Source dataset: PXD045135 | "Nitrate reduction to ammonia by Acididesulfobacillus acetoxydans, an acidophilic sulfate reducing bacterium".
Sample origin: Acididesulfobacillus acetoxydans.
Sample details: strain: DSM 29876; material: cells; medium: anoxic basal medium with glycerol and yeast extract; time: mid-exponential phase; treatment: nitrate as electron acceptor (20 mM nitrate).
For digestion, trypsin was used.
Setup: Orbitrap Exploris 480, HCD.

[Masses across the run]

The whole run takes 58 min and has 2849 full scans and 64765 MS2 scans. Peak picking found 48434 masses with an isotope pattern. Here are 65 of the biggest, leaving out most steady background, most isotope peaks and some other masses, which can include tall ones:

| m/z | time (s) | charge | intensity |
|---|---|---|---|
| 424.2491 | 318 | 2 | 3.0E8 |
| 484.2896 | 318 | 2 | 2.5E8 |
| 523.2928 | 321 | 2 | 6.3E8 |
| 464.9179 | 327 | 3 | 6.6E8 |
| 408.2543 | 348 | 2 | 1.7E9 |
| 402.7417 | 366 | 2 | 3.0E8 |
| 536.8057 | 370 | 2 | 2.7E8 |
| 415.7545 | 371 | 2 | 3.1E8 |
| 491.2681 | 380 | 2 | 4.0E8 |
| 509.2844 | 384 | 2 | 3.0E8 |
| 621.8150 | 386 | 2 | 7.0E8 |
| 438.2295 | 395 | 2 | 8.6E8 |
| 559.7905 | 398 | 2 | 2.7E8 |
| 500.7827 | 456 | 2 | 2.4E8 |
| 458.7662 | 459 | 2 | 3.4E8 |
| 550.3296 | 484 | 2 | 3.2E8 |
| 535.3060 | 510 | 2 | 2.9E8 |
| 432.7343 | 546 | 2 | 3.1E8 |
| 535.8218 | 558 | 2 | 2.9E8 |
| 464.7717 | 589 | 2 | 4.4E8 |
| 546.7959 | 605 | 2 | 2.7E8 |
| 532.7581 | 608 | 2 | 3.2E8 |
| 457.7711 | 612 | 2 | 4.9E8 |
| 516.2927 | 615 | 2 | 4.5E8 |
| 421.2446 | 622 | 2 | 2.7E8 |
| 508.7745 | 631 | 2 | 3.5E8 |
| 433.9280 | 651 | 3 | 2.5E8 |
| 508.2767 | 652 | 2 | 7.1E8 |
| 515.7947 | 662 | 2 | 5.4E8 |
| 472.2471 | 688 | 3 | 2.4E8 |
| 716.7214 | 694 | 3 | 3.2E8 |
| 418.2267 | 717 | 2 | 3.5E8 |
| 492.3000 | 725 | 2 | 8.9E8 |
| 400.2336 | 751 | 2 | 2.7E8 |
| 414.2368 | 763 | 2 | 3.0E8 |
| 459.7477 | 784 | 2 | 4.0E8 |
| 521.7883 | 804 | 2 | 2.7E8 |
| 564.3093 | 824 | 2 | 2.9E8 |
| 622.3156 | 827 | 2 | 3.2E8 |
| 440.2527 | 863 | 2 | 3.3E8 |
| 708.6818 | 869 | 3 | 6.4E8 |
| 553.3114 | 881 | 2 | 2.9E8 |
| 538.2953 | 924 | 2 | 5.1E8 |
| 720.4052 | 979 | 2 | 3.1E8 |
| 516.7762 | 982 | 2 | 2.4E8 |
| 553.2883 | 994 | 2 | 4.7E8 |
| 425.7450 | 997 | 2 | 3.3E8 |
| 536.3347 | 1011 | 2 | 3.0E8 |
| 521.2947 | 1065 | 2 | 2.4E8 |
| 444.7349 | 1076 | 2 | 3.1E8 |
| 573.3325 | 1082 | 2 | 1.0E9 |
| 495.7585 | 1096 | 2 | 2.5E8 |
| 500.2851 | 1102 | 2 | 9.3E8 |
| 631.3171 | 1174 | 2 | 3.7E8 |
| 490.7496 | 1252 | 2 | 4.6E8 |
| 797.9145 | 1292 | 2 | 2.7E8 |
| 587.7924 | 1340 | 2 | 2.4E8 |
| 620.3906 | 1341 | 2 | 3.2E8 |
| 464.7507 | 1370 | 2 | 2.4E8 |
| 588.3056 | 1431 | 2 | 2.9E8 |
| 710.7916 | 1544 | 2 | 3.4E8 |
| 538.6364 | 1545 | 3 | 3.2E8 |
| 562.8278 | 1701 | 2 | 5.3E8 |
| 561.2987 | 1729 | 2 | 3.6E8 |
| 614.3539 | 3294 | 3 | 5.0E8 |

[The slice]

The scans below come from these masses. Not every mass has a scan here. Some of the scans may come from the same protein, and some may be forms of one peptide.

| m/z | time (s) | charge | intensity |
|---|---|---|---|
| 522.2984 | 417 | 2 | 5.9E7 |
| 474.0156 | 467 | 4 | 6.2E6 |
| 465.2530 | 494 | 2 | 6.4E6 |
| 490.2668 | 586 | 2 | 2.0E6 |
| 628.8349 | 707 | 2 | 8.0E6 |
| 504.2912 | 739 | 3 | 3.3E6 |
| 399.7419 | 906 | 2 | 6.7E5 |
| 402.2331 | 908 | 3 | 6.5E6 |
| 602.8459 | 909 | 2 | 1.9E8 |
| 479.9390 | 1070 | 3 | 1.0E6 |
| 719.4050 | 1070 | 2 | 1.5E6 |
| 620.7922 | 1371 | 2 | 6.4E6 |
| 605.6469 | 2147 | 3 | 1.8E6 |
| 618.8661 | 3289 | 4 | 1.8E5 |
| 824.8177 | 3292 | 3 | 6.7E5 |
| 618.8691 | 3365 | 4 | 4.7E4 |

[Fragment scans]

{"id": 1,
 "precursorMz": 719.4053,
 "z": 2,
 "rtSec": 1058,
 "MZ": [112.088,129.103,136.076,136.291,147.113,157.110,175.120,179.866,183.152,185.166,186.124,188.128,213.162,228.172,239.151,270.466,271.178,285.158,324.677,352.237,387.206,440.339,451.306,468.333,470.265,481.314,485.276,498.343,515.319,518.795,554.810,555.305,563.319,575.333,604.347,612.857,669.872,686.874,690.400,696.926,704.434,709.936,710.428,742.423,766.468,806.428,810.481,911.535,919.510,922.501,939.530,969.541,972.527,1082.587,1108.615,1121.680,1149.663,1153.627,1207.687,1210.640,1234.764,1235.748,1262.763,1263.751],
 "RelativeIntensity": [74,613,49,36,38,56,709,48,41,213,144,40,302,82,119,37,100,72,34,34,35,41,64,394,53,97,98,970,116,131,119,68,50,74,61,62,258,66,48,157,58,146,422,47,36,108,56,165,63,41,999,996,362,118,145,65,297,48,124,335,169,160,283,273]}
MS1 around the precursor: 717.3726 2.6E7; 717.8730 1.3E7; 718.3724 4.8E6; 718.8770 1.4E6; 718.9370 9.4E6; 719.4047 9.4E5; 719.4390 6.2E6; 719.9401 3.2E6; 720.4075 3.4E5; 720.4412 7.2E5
Rank 1: VKGAYLSETLSAAK 0.90
Protein: NADH-quinone oxidoreductase (DEACI_0889, A0A8S0WHH3)
Identified fragments:
147.113: y1
806.428: y8
919.510: y9
1082.587: y10
1153.627: y11
1210.640: y12
669.872: y13++
228.172: b2
129.103: y1-H2O
271.178: y3-H2O
136.076: imm. Y
Likely co-fragmented peptide: VLVRPSGTEPLIR [z=2] - y1 175.120, b2 213.162, b4 468.333, y4 498.343, b9 939.530, y9 969.541, b11 1149.663

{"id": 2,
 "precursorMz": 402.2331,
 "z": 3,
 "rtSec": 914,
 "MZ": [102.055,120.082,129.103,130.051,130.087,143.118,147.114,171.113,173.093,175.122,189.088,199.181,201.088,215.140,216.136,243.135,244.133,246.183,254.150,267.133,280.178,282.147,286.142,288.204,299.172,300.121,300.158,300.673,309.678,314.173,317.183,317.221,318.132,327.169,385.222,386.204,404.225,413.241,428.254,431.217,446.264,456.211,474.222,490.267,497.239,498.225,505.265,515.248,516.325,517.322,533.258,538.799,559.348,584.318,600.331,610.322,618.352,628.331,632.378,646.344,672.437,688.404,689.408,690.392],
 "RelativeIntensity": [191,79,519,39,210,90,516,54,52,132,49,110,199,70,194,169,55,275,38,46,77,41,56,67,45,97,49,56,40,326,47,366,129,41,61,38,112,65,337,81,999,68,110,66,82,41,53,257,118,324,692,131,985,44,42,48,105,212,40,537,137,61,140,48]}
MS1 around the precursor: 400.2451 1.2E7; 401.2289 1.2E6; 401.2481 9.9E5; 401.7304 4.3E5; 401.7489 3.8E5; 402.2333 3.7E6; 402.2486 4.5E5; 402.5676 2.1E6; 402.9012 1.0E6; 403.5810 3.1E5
Rank 1: SKTSEIIEAVK 0.99
Protein: Large ribosomal subunit protein bL12 (rplL, A0A8S0WEH6)
Identified fragments:
147.114: y1
246.183: y2
317.221: y3
446.264: y4
559.348: y5
280.178: y5++
672.437: y6
216.136: b2
317.183: b3
533.258: b5
267.133: b5++
646.344: b6
129.103: y1-H2O
130.087: y1-NH3
428.254: y4-H2O
299.172: b3-H2O
300.158: b3-NH3
386.204: b4-H2O
515.248: b5-H2O
628.331: b6-H2O
505.265: a5
618.352: a6
143.118: internal-AV-CO
171.113: internal-AV
173.093: internal-EA-CO
189.088: internal-TS
201.088: internal-EA
215.140: internal-EI-CO
243.135: internal-EI
300.121: internal-TSE-H2O
314.173: internal-IEA
318.132: internal-TSE
413.241: internal-IEAV
431.217: internal-TSEI
102.055: imm. E

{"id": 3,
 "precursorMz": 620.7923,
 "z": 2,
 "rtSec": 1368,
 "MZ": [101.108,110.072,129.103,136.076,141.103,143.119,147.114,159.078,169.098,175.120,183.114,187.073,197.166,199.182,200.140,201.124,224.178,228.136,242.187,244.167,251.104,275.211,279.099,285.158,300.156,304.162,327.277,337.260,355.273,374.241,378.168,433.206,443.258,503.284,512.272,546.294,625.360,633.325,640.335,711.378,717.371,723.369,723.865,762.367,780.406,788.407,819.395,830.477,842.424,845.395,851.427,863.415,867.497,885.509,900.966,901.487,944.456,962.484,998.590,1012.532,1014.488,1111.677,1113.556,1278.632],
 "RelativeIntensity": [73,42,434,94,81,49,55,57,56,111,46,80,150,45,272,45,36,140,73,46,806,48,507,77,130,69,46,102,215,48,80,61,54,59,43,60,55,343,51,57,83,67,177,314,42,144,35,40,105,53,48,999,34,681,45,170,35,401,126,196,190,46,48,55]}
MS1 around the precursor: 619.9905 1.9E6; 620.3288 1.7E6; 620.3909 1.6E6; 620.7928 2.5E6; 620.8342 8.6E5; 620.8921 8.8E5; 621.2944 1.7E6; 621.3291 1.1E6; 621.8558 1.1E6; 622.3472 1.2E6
Rank 1: DYVTESLEER 0.99
Protein: NADH-quinone oxidoreductase (DEACI_0889, A0A8S0WHH3)
Identified fragments:
175.120: y1
304.162: y2
433.206: y3
546.294: y4
633.325: y5
762.367: y6
863.415: y7
962.484: y8
279.099: b2
378.168: b3
251.104: a2
183.114: internal-VT-H2O
201.124: internal-VT
136.076: imm. Y
Likely co-fragmented peptide: KLIPATLELGGK [z=2] - y1 147.114, b2 242.187, b3 355.273, y4 374.241, y5 503.284, y9 885.509, y10 998.590, y11 1111.677

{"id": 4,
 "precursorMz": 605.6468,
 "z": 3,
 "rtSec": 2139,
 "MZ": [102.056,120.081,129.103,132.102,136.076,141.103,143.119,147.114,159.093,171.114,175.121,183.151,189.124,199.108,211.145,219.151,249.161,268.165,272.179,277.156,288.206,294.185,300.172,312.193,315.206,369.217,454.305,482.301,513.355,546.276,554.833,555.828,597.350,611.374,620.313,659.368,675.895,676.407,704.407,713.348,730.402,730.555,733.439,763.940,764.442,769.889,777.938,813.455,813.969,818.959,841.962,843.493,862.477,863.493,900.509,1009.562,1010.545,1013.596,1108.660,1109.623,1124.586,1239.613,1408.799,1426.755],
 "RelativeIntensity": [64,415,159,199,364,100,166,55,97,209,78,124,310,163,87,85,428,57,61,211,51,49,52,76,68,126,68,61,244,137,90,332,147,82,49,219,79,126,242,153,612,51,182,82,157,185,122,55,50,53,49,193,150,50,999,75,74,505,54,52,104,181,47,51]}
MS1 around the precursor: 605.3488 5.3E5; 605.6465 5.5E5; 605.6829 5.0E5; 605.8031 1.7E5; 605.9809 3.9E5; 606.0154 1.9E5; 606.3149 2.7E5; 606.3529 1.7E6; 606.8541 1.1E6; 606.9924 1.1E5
Rank 1: IYLWDDFEGYPLRK 0.99
Protein: NADH-quinone oxidoreductase (DEACI_0889, A0A8S0WHH3)
Identified fragments:
147.114: y1
513.355: y4
676.407: y5
733.439: y6
862.477: y7
1009.562: y8
1124.586: y9
1239.613: y10
620.313: y10++
713.348: y11++
769.889: y12++
277.156: b2
129.103: y1-H2O
249.161: a2
102.056: imm. E
120.081: imm. F
136.076: imm. Y
159.093: imm. W
Likely co-fragmented peptide: TPLGIALNWAR [z=2] - y1 175.121, b2 199.108, b3 312.193, b4 369.217, b5 482.301, y5 659.368, y6 730.402, y7 843.493, y8 900.509, y9 1013.596

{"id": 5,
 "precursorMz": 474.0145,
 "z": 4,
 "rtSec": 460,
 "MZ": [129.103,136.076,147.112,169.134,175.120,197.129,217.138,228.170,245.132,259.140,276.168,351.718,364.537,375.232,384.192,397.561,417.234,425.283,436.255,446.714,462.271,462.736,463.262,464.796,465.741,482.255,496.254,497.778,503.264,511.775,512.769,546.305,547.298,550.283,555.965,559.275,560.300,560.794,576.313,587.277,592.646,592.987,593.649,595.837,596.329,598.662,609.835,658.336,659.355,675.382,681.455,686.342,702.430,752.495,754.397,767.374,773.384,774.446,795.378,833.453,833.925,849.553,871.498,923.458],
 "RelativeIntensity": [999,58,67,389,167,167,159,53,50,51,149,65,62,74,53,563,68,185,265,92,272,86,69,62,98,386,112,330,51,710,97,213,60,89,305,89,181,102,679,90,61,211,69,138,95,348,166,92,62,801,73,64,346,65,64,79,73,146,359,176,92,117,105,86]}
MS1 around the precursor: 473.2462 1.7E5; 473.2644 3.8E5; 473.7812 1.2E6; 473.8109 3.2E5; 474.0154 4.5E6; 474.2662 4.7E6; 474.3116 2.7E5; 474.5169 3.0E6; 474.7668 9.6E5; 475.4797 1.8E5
Rank 1: VKGTVDREHPVVNSVTR 0.99
Protein: NADH-quinone oxidoreductase (DEACI_0889, A0A8S0WHH3)
Identified fragments:
175.120: y1
276.168: y2
375.232: y3
462.271: y4
576.313: y5
675.382: y6
774.446: y7
871.498: y8
436.255: y8++
754.397: y13++
503.264: y13+++
833.453: y15++
555.965: y15+++
598.662: y16+++
228.170: b2
511.775: b9++
560.300: b10++
609.835: b11++
659.355: b12++
259.140: y2-NH3
559.275: y5-NH3
560.794: y10-NH3++
169.134: internal-PV-CO
197.129: internal-PV

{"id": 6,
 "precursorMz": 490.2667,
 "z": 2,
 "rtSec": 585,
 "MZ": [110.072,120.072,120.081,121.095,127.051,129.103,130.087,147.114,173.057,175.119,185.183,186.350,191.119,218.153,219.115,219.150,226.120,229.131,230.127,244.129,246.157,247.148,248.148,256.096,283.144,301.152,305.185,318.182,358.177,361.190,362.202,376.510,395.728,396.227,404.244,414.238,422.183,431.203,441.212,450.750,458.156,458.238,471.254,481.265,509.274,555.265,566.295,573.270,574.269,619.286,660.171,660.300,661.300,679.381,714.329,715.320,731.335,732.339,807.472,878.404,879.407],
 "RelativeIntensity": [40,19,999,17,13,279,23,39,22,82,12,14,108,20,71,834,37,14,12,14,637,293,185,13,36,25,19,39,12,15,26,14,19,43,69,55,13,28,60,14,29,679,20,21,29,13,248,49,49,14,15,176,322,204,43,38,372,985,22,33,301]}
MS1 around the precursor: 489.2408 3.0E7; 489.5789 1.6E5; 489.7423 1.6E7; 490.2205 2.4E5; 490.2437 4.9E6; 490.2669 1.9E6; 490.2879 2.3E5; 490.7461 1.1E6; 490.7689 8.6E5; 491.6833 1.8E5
Rank 1: GDKLGFGSAK 0.99
Protein: Hdr-like menaquinol oxidoreductase cytochrome b-like subunit (DEACI_0672, A0A8S0VVR9)
Identified fragments:
147.114: y1
218.153: y2
305.185: y3
362.202: y4
509.274: y5
566.295: y6
679.381: y7
807.472: y8
404.244: y8++
173.057: b2
301.152: b3
414.238: b4
471.254: b5
129.103: y1-H2O
130.087: y1-NH3
395.728: y8-NH3++
283.144: b3-H2O
396.227: b4-H2O
481.265: parent-H2O++
120.081: imm. F
Likely co-fragmented peptide: VFASDPDAR [z=2] - y1 175.119, y2 246.157, b2 247.148, b3 318.182, y4 458.238, y5 573.270, y6 660.300, y7 731.335, y8 878.404

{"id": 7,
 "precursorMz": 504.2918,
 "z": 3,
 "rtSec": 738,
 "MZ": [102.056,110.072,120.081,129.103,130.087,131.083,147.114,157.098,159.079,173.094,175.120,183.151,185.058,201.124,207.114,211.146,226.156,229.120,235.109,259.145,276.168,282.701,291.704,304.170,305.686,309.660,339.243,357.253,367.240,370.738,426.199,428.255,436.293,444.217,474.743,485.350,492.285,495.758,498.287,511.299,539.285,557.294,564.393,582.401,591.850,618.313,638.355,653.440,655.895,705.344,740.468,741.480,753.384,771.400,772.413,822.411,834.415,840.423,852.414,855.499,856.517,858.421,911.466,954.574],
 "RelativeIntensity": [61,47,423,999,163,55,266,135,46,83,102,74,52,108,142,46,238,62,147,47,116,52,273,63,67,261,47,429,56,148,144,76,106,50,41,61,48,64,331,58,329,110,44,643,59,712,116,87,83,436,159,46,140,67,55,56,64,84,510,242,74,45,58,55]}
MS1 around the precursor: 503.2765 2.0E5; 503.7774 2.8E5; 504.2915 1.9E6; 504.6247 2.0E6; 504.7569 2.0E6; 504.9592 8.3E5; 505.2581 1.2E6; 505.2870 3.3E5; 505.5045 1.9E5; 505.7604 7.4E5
Rank 1: EAKDLVDSAPKPIK 0.99
Protein: Large ribosomal subunit protein bL12 (rplL, A0A8S0WEH6)
Identified fragments:
147.114: y1
357.253: y3
485.350: y4
582.401: y5
291.704: y5++
653.440: y6
740.468: y7
370.738: y7++
855.499: y8
428.255: y8++
954.574: y9
591.850: y11++
655.895: y12++
444.217: b4
557.294: b5
771.400: b7
858.421: b8
129.103: y1-H2O
130.087: y1-NH3
339.243: y3-H2O
426.199: b4-H2O
539.285: b5-H2O
638.355: b6-H2O
753.384: b7-H2O
840.423: b8-H2O
911.466: b9-H2O
102.056: a1
173.094: a2
498.287: parent-H2O+++
131.083: internal-SA-CO
159.079: internal-SA
183.151: internal-PI-CO
201.124: internal-DL-CO
211.146: internal-PI
226.156: internal-PK
229.120: internal-DL
436.293: internal-PKPI
Likely co-fragmented peptide: GVFSPESSAK [z=2] - b2 157.098, b3 304.170, y6 618.313, y7 705.344, y8 852.414

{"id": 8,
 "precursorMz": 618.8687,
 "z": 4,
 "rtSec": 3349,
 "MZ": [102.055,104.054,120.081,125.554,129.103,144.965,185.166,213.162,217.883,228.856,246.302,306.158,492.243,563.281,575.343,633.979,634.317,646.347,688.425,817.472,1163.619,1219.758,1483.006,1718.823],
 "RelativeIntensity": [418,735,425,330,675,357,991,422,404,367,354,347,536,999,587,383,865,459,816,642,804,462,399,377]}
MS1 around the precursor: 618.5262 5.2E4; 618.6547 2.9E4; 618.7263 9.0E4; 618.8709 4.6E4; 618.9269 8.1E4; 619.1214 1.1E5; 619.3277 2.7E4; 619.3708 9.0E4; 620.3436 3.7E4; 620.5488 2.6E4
Rank 1: SKTSEIIEAVKGLSVLELSELVK 0.60
Protein: Large ribosomal subunit protein bL12 (rplL, A0A8S0WEH6), if the peptide is right
Identified fragments:
575.343: y5
688.425: y6
817.472: y7
646.347: b6
129.103: y1-H2O
102.055: imm. E

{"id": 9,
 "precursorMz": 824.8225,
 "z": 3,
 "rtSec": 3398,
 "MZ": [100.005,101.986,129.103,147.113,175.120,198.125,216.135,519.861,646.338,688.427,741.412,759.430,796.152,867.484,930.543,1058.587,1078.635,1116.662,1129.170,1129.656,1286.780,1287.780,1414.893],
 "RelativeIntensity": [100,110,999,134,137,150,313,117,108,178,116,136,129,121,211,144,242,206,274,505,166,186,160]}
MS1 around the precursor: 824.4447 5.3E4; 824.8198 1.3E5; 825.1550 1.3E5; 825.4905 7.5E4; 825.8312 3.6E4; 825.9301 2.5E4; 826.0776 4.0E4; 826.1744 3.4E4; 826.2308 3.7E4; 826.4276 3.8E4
Against scan 2, the neutral mass is about 1267.77 Da heavier. Recurring here: scan 2's b2, b6 and y1.
Rank 1: SKTSEIIEAVKGLSVLELSELVK 0.90
Protein: Large ribosomal subunit protein bL12 (rplL, A0A8S0WEH6)
Identified fragments:
147.113: y1
688.427: y6
930.543: y8
1116.662: y10
1286.780: y12
1078.635: y20++
1129.170: y21++
216.135: b2
646.338: b6
759.430: b7
1058.587: b10
129.103: y1-H2O
198.125: b2-H2O
741.412: b7-H2O
1287.780: y12 isotope

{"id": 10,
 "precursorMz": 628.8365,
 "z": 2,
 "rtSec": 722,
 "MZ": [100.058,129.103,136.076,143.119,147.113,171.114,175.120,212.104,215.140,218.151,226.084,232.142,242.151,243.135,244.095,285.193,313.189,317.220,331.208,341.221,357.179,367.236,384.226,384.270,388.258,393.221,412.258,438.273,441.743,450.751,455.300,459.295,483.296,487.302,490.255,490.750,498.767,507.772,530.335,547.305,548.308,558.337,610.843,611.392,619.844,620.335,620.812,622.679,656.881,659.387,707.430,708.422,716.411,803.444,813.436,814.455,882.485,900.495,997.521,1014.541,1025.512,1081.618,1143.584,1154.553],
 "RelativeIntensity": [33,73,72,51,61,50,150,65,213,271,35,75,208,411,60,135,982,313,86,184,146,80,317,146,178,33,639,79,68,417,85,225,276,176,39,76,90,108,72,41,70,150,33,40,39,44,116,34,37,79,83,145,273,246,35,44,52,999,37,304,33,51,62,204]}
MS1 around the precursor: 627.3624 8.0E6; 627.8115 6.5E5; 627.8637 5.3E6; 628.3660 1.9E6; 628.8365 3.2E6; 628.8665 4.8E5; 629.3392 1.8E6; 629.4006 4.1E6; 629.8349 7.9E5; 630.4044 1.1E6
Rank 1: IENPSGTAGVVGR 0.99
Protein: Hdr-like menaquinol oxidoreductase cytochrome b-like subunit (DEACI_0672, A0A8S0VVR9)
Identified fragments:
175.120: y1
232.142: y2
331.208: y3
487.302: y5
558.337: y6
659.387: y7
716.411: y8
803.444: y9
900.495: y10
450.751: y10++
1014.541: y11
507.772: y11++
1143.584: y12
243.135: b2
357.179: b3
393.221: y9-H2O++
882.485: y10-H2O
441.743: y10-H2O++
997.521: y11-NH3
498.767: y11-H2O++
215.140: a2
212.104: internal-NP
226.084: internal-EN-H2O
244.095: internal-EN
313.189: internal-GVVG

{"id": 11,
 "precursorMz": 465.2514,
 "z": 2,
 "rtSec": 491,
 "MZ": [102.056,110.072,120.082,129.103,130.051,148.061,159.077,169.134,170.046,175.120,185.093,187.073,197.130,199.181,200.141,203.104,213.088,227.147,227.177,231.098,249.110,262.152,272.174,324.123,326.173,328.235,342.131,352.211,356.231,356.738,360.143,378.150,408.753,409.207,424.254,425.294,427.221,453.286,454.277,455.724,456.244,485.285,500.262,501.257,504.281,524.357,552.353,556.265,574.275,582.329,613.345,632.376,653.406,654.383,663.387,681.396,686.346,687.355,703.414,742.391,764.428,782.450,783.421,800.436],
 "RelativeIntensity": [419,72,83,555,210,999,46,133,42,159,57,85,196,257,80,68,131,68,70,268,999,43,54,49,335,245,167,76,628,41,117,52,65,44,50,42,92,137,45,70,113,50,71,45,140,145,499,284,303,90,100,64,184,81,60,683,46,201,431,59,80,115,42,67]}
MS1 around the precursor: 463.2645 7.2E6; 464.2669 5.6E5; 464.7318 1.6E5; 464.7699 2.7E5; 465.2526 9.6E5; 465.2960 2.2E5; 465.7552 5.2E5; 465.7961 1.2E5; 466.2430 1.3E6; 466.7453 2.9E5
Rank 1: KAGVPVETE 0.99
Protein: Hdr-like menaquinol oxidoreductase cytochrome b-like subunit (DEACI_0672, A0A8S0VVR9)
Identified fragments:
148.061: y1
249.110: y2
378.150: y3
574.275: y5
200.141: b2
356.231: b4
453.286: b5
227.147: b5++
552.353: b6
681.396: b7
782.450: b8
130.051: y1-H2O
231.098: y2-H2O
360.143: y3-H2O
556.265: y5-H2O
663.387: b7-H2O
764.428: b8-H2O
328.235: a4
524.357: a6
653.406: a7
456.244: parent-H2O++
169.134: internal-VP-CO
197.130: internal-VP
326.173: internal-PVE
427.221: internal-PVET
102.056: imm. E

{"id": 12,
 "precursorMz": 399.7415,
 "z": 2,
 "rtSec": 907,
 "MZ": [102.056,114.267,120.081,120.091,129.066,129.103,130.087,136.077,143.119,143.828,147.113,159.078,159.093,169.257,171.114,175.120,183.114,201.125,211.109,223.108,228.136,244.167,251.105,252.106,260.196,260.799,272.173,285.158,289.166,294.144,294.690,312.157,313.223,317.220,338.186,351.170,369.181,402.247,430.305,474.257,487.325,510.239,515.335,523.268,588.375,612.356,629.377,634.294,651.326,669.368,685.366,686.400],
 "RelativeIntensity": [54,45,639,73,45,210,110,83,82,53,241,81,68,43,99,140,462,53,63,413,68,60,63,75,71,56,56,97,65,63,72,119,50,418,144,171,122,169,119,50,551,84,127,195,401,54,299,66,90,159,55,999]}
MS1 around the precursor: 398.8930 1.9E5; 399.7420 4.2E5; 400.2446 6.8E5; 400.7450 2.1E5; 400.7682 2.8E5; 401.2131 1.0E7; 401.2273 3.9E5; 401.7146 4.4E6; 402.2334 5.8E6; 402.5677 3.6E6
Rank 1: [Glu->pyro-Glu]-EVTGLGLK 0.75
Protein: Large ribosomal subunit protein bL12 (rplL, A0A8S0WEH6), if the peptide is right
Identified fragments:
147.113: y1
260.196: y2
317.220: y3
430.305: y4
487.325: y5
244.167: y5++
588.375: y6
294.690: y6++
211.109: b2
312.157: b3
369.181: b4
129.103: y1-H2O
130.087: y1-NH3
294.144: b3-H2O
351.170: b4-H2O
183.114: a2
228.136: internal-GLG
102.056: imm. E

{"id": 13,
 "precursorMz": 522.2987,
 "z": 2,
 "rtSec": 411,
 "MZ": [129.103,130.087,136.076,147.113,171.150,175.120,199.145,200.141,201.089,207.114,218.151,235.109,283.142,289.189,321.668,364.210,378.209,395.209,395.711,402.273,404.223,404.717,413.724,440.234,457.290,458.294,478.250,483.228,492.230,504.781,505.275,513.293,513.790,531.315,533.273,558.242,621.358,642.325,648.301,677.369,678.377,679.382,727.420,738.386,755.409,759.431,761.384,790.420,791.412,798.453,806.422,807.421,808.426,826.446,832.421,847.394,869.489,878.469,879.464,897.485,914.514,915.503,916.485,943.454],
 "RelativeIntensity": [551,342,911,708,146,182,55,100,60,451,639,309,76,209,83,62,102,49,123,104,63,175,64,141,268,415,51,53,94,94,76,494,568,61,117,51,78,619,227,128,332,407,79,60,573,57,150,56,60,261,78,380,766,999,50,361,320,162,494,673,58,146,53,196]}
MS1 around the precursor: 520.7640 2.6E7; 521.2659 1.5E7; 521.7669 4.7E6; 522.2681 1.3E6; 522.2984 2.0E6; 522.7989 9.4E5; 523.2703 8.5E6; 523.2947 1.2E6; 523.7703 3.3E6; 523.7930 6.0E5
Rank 1: QRVEELAAK 0.99
Protein: NADH-quinone oxidoreductase (DEACI_0889, A0A8S0WHH3)
Identified fragments:
147.113: y1
218.151: y2
289.189: y3
402.273: y4
531.315: y5
759.431: y7
642.325: b5
321.668: b5++
755.409: b6
378.209: b6++
826.446: b7
413.724: b7++
897.485: b8
129.103: y1-H2O
130.087: y1-NH3
200.141: y2-H2O
738.386: b6-NH3
404.717: b7-H2O++
798.453: a7
869.489: a8
513.293: parent-H2O++
513.790: parent-NH3++

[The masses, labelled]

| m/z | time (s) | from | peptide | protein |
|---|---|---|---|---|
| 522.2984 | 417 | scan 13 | QRVEELAAK | NADH-quinone oxidoreductase (A0A8S0WHH3) |
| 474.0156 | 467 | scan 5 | VKGTVDREHPVVNSVTR | NADH-quinone oxidoreductase (A0A8S0WHH3) |
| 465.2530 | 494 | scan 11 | KAGVPVETE | Hdr-like menaquinol oxidoreductase cytochrome b-like subunit (A0A8S0VVR9) |
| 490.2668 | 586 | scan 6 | GDKLGFGSAK | Hdr-like menaquinol oxidoreductase cytochrome b-like subunit (A0A8S0VVR9) |
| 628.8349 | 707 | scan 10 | IENPSGTAGVVGR | Hdr-like menaquinol oxidoreductase cytochrome b-like subunit (A0A8S0VVR9) |
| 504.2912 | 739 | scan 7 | EAKDLVDSAPKPIK | rplL |
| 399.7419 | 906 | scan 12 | [Glu->pyro-Glu]-EVTGLGLK (uncertain) | rplL, if the peptide is right |
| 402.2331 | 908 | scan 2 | SKTSEIIEAVK | rplL |
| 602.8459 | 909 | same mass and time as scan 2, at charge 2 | SKTSEIIEAVK | rplL |
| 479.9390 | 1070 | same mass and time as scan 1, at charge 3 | VKGAYLSETLSAAK | NADH-quinone oxidoreductase (A0A8S0WHH3) |
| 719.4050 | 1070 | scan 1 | VKGAYLSETLSAAK | NADH-quinone oxidoreductase (A0A8S0WHH3) |
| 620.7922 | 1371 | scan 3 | DYVTESLEER | NADH-quinone oxidoreductase (A0A8S0WHH3) |
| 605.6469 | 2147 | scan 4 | IYLWDDFEGYPLRK | NADH-quinone oxidoreductase (A0A8S0WHH3) |
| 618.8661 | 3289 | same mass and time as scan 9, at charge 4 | SKTSEIIEAVKGLSVLELSELVK | rplL |
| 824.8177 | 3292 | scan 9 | SKTSEIIEAVKGLSVLELSELVK | rplL |
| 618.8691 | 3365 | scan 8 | SKTSEIIEAVKGLSVLELSELVK (uncertain) | rplL, if the peptide is right |

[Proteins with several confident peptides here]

- Scans 1, 3, 4, 5 and 13: 5 peptides of NADH-quinone oxidoreductase (DEACI_0889, A0A8S0WHH3). These scans cover residues 9-17, 33-46, 85-101 and 130-153 of its 163 residues.
- Scans 2, 7 and 9: 3 peptides of Large ribosomal subunit protein bL12 (rplL, A0A8S0WEH6). These scans cover residues 2-24 and 88-101 of its 126 residues. Scans 8 and 12 may belong here too.
- Scans 6, 10 and 11: 3 peptides of Hdr-like menaquinol oxidoreductase cytochrome b-like subunit (DEACI_0672, A0A8S0VVR9). These scans cover residues 80-92, 113-122 and 321-329 of its 329 residues.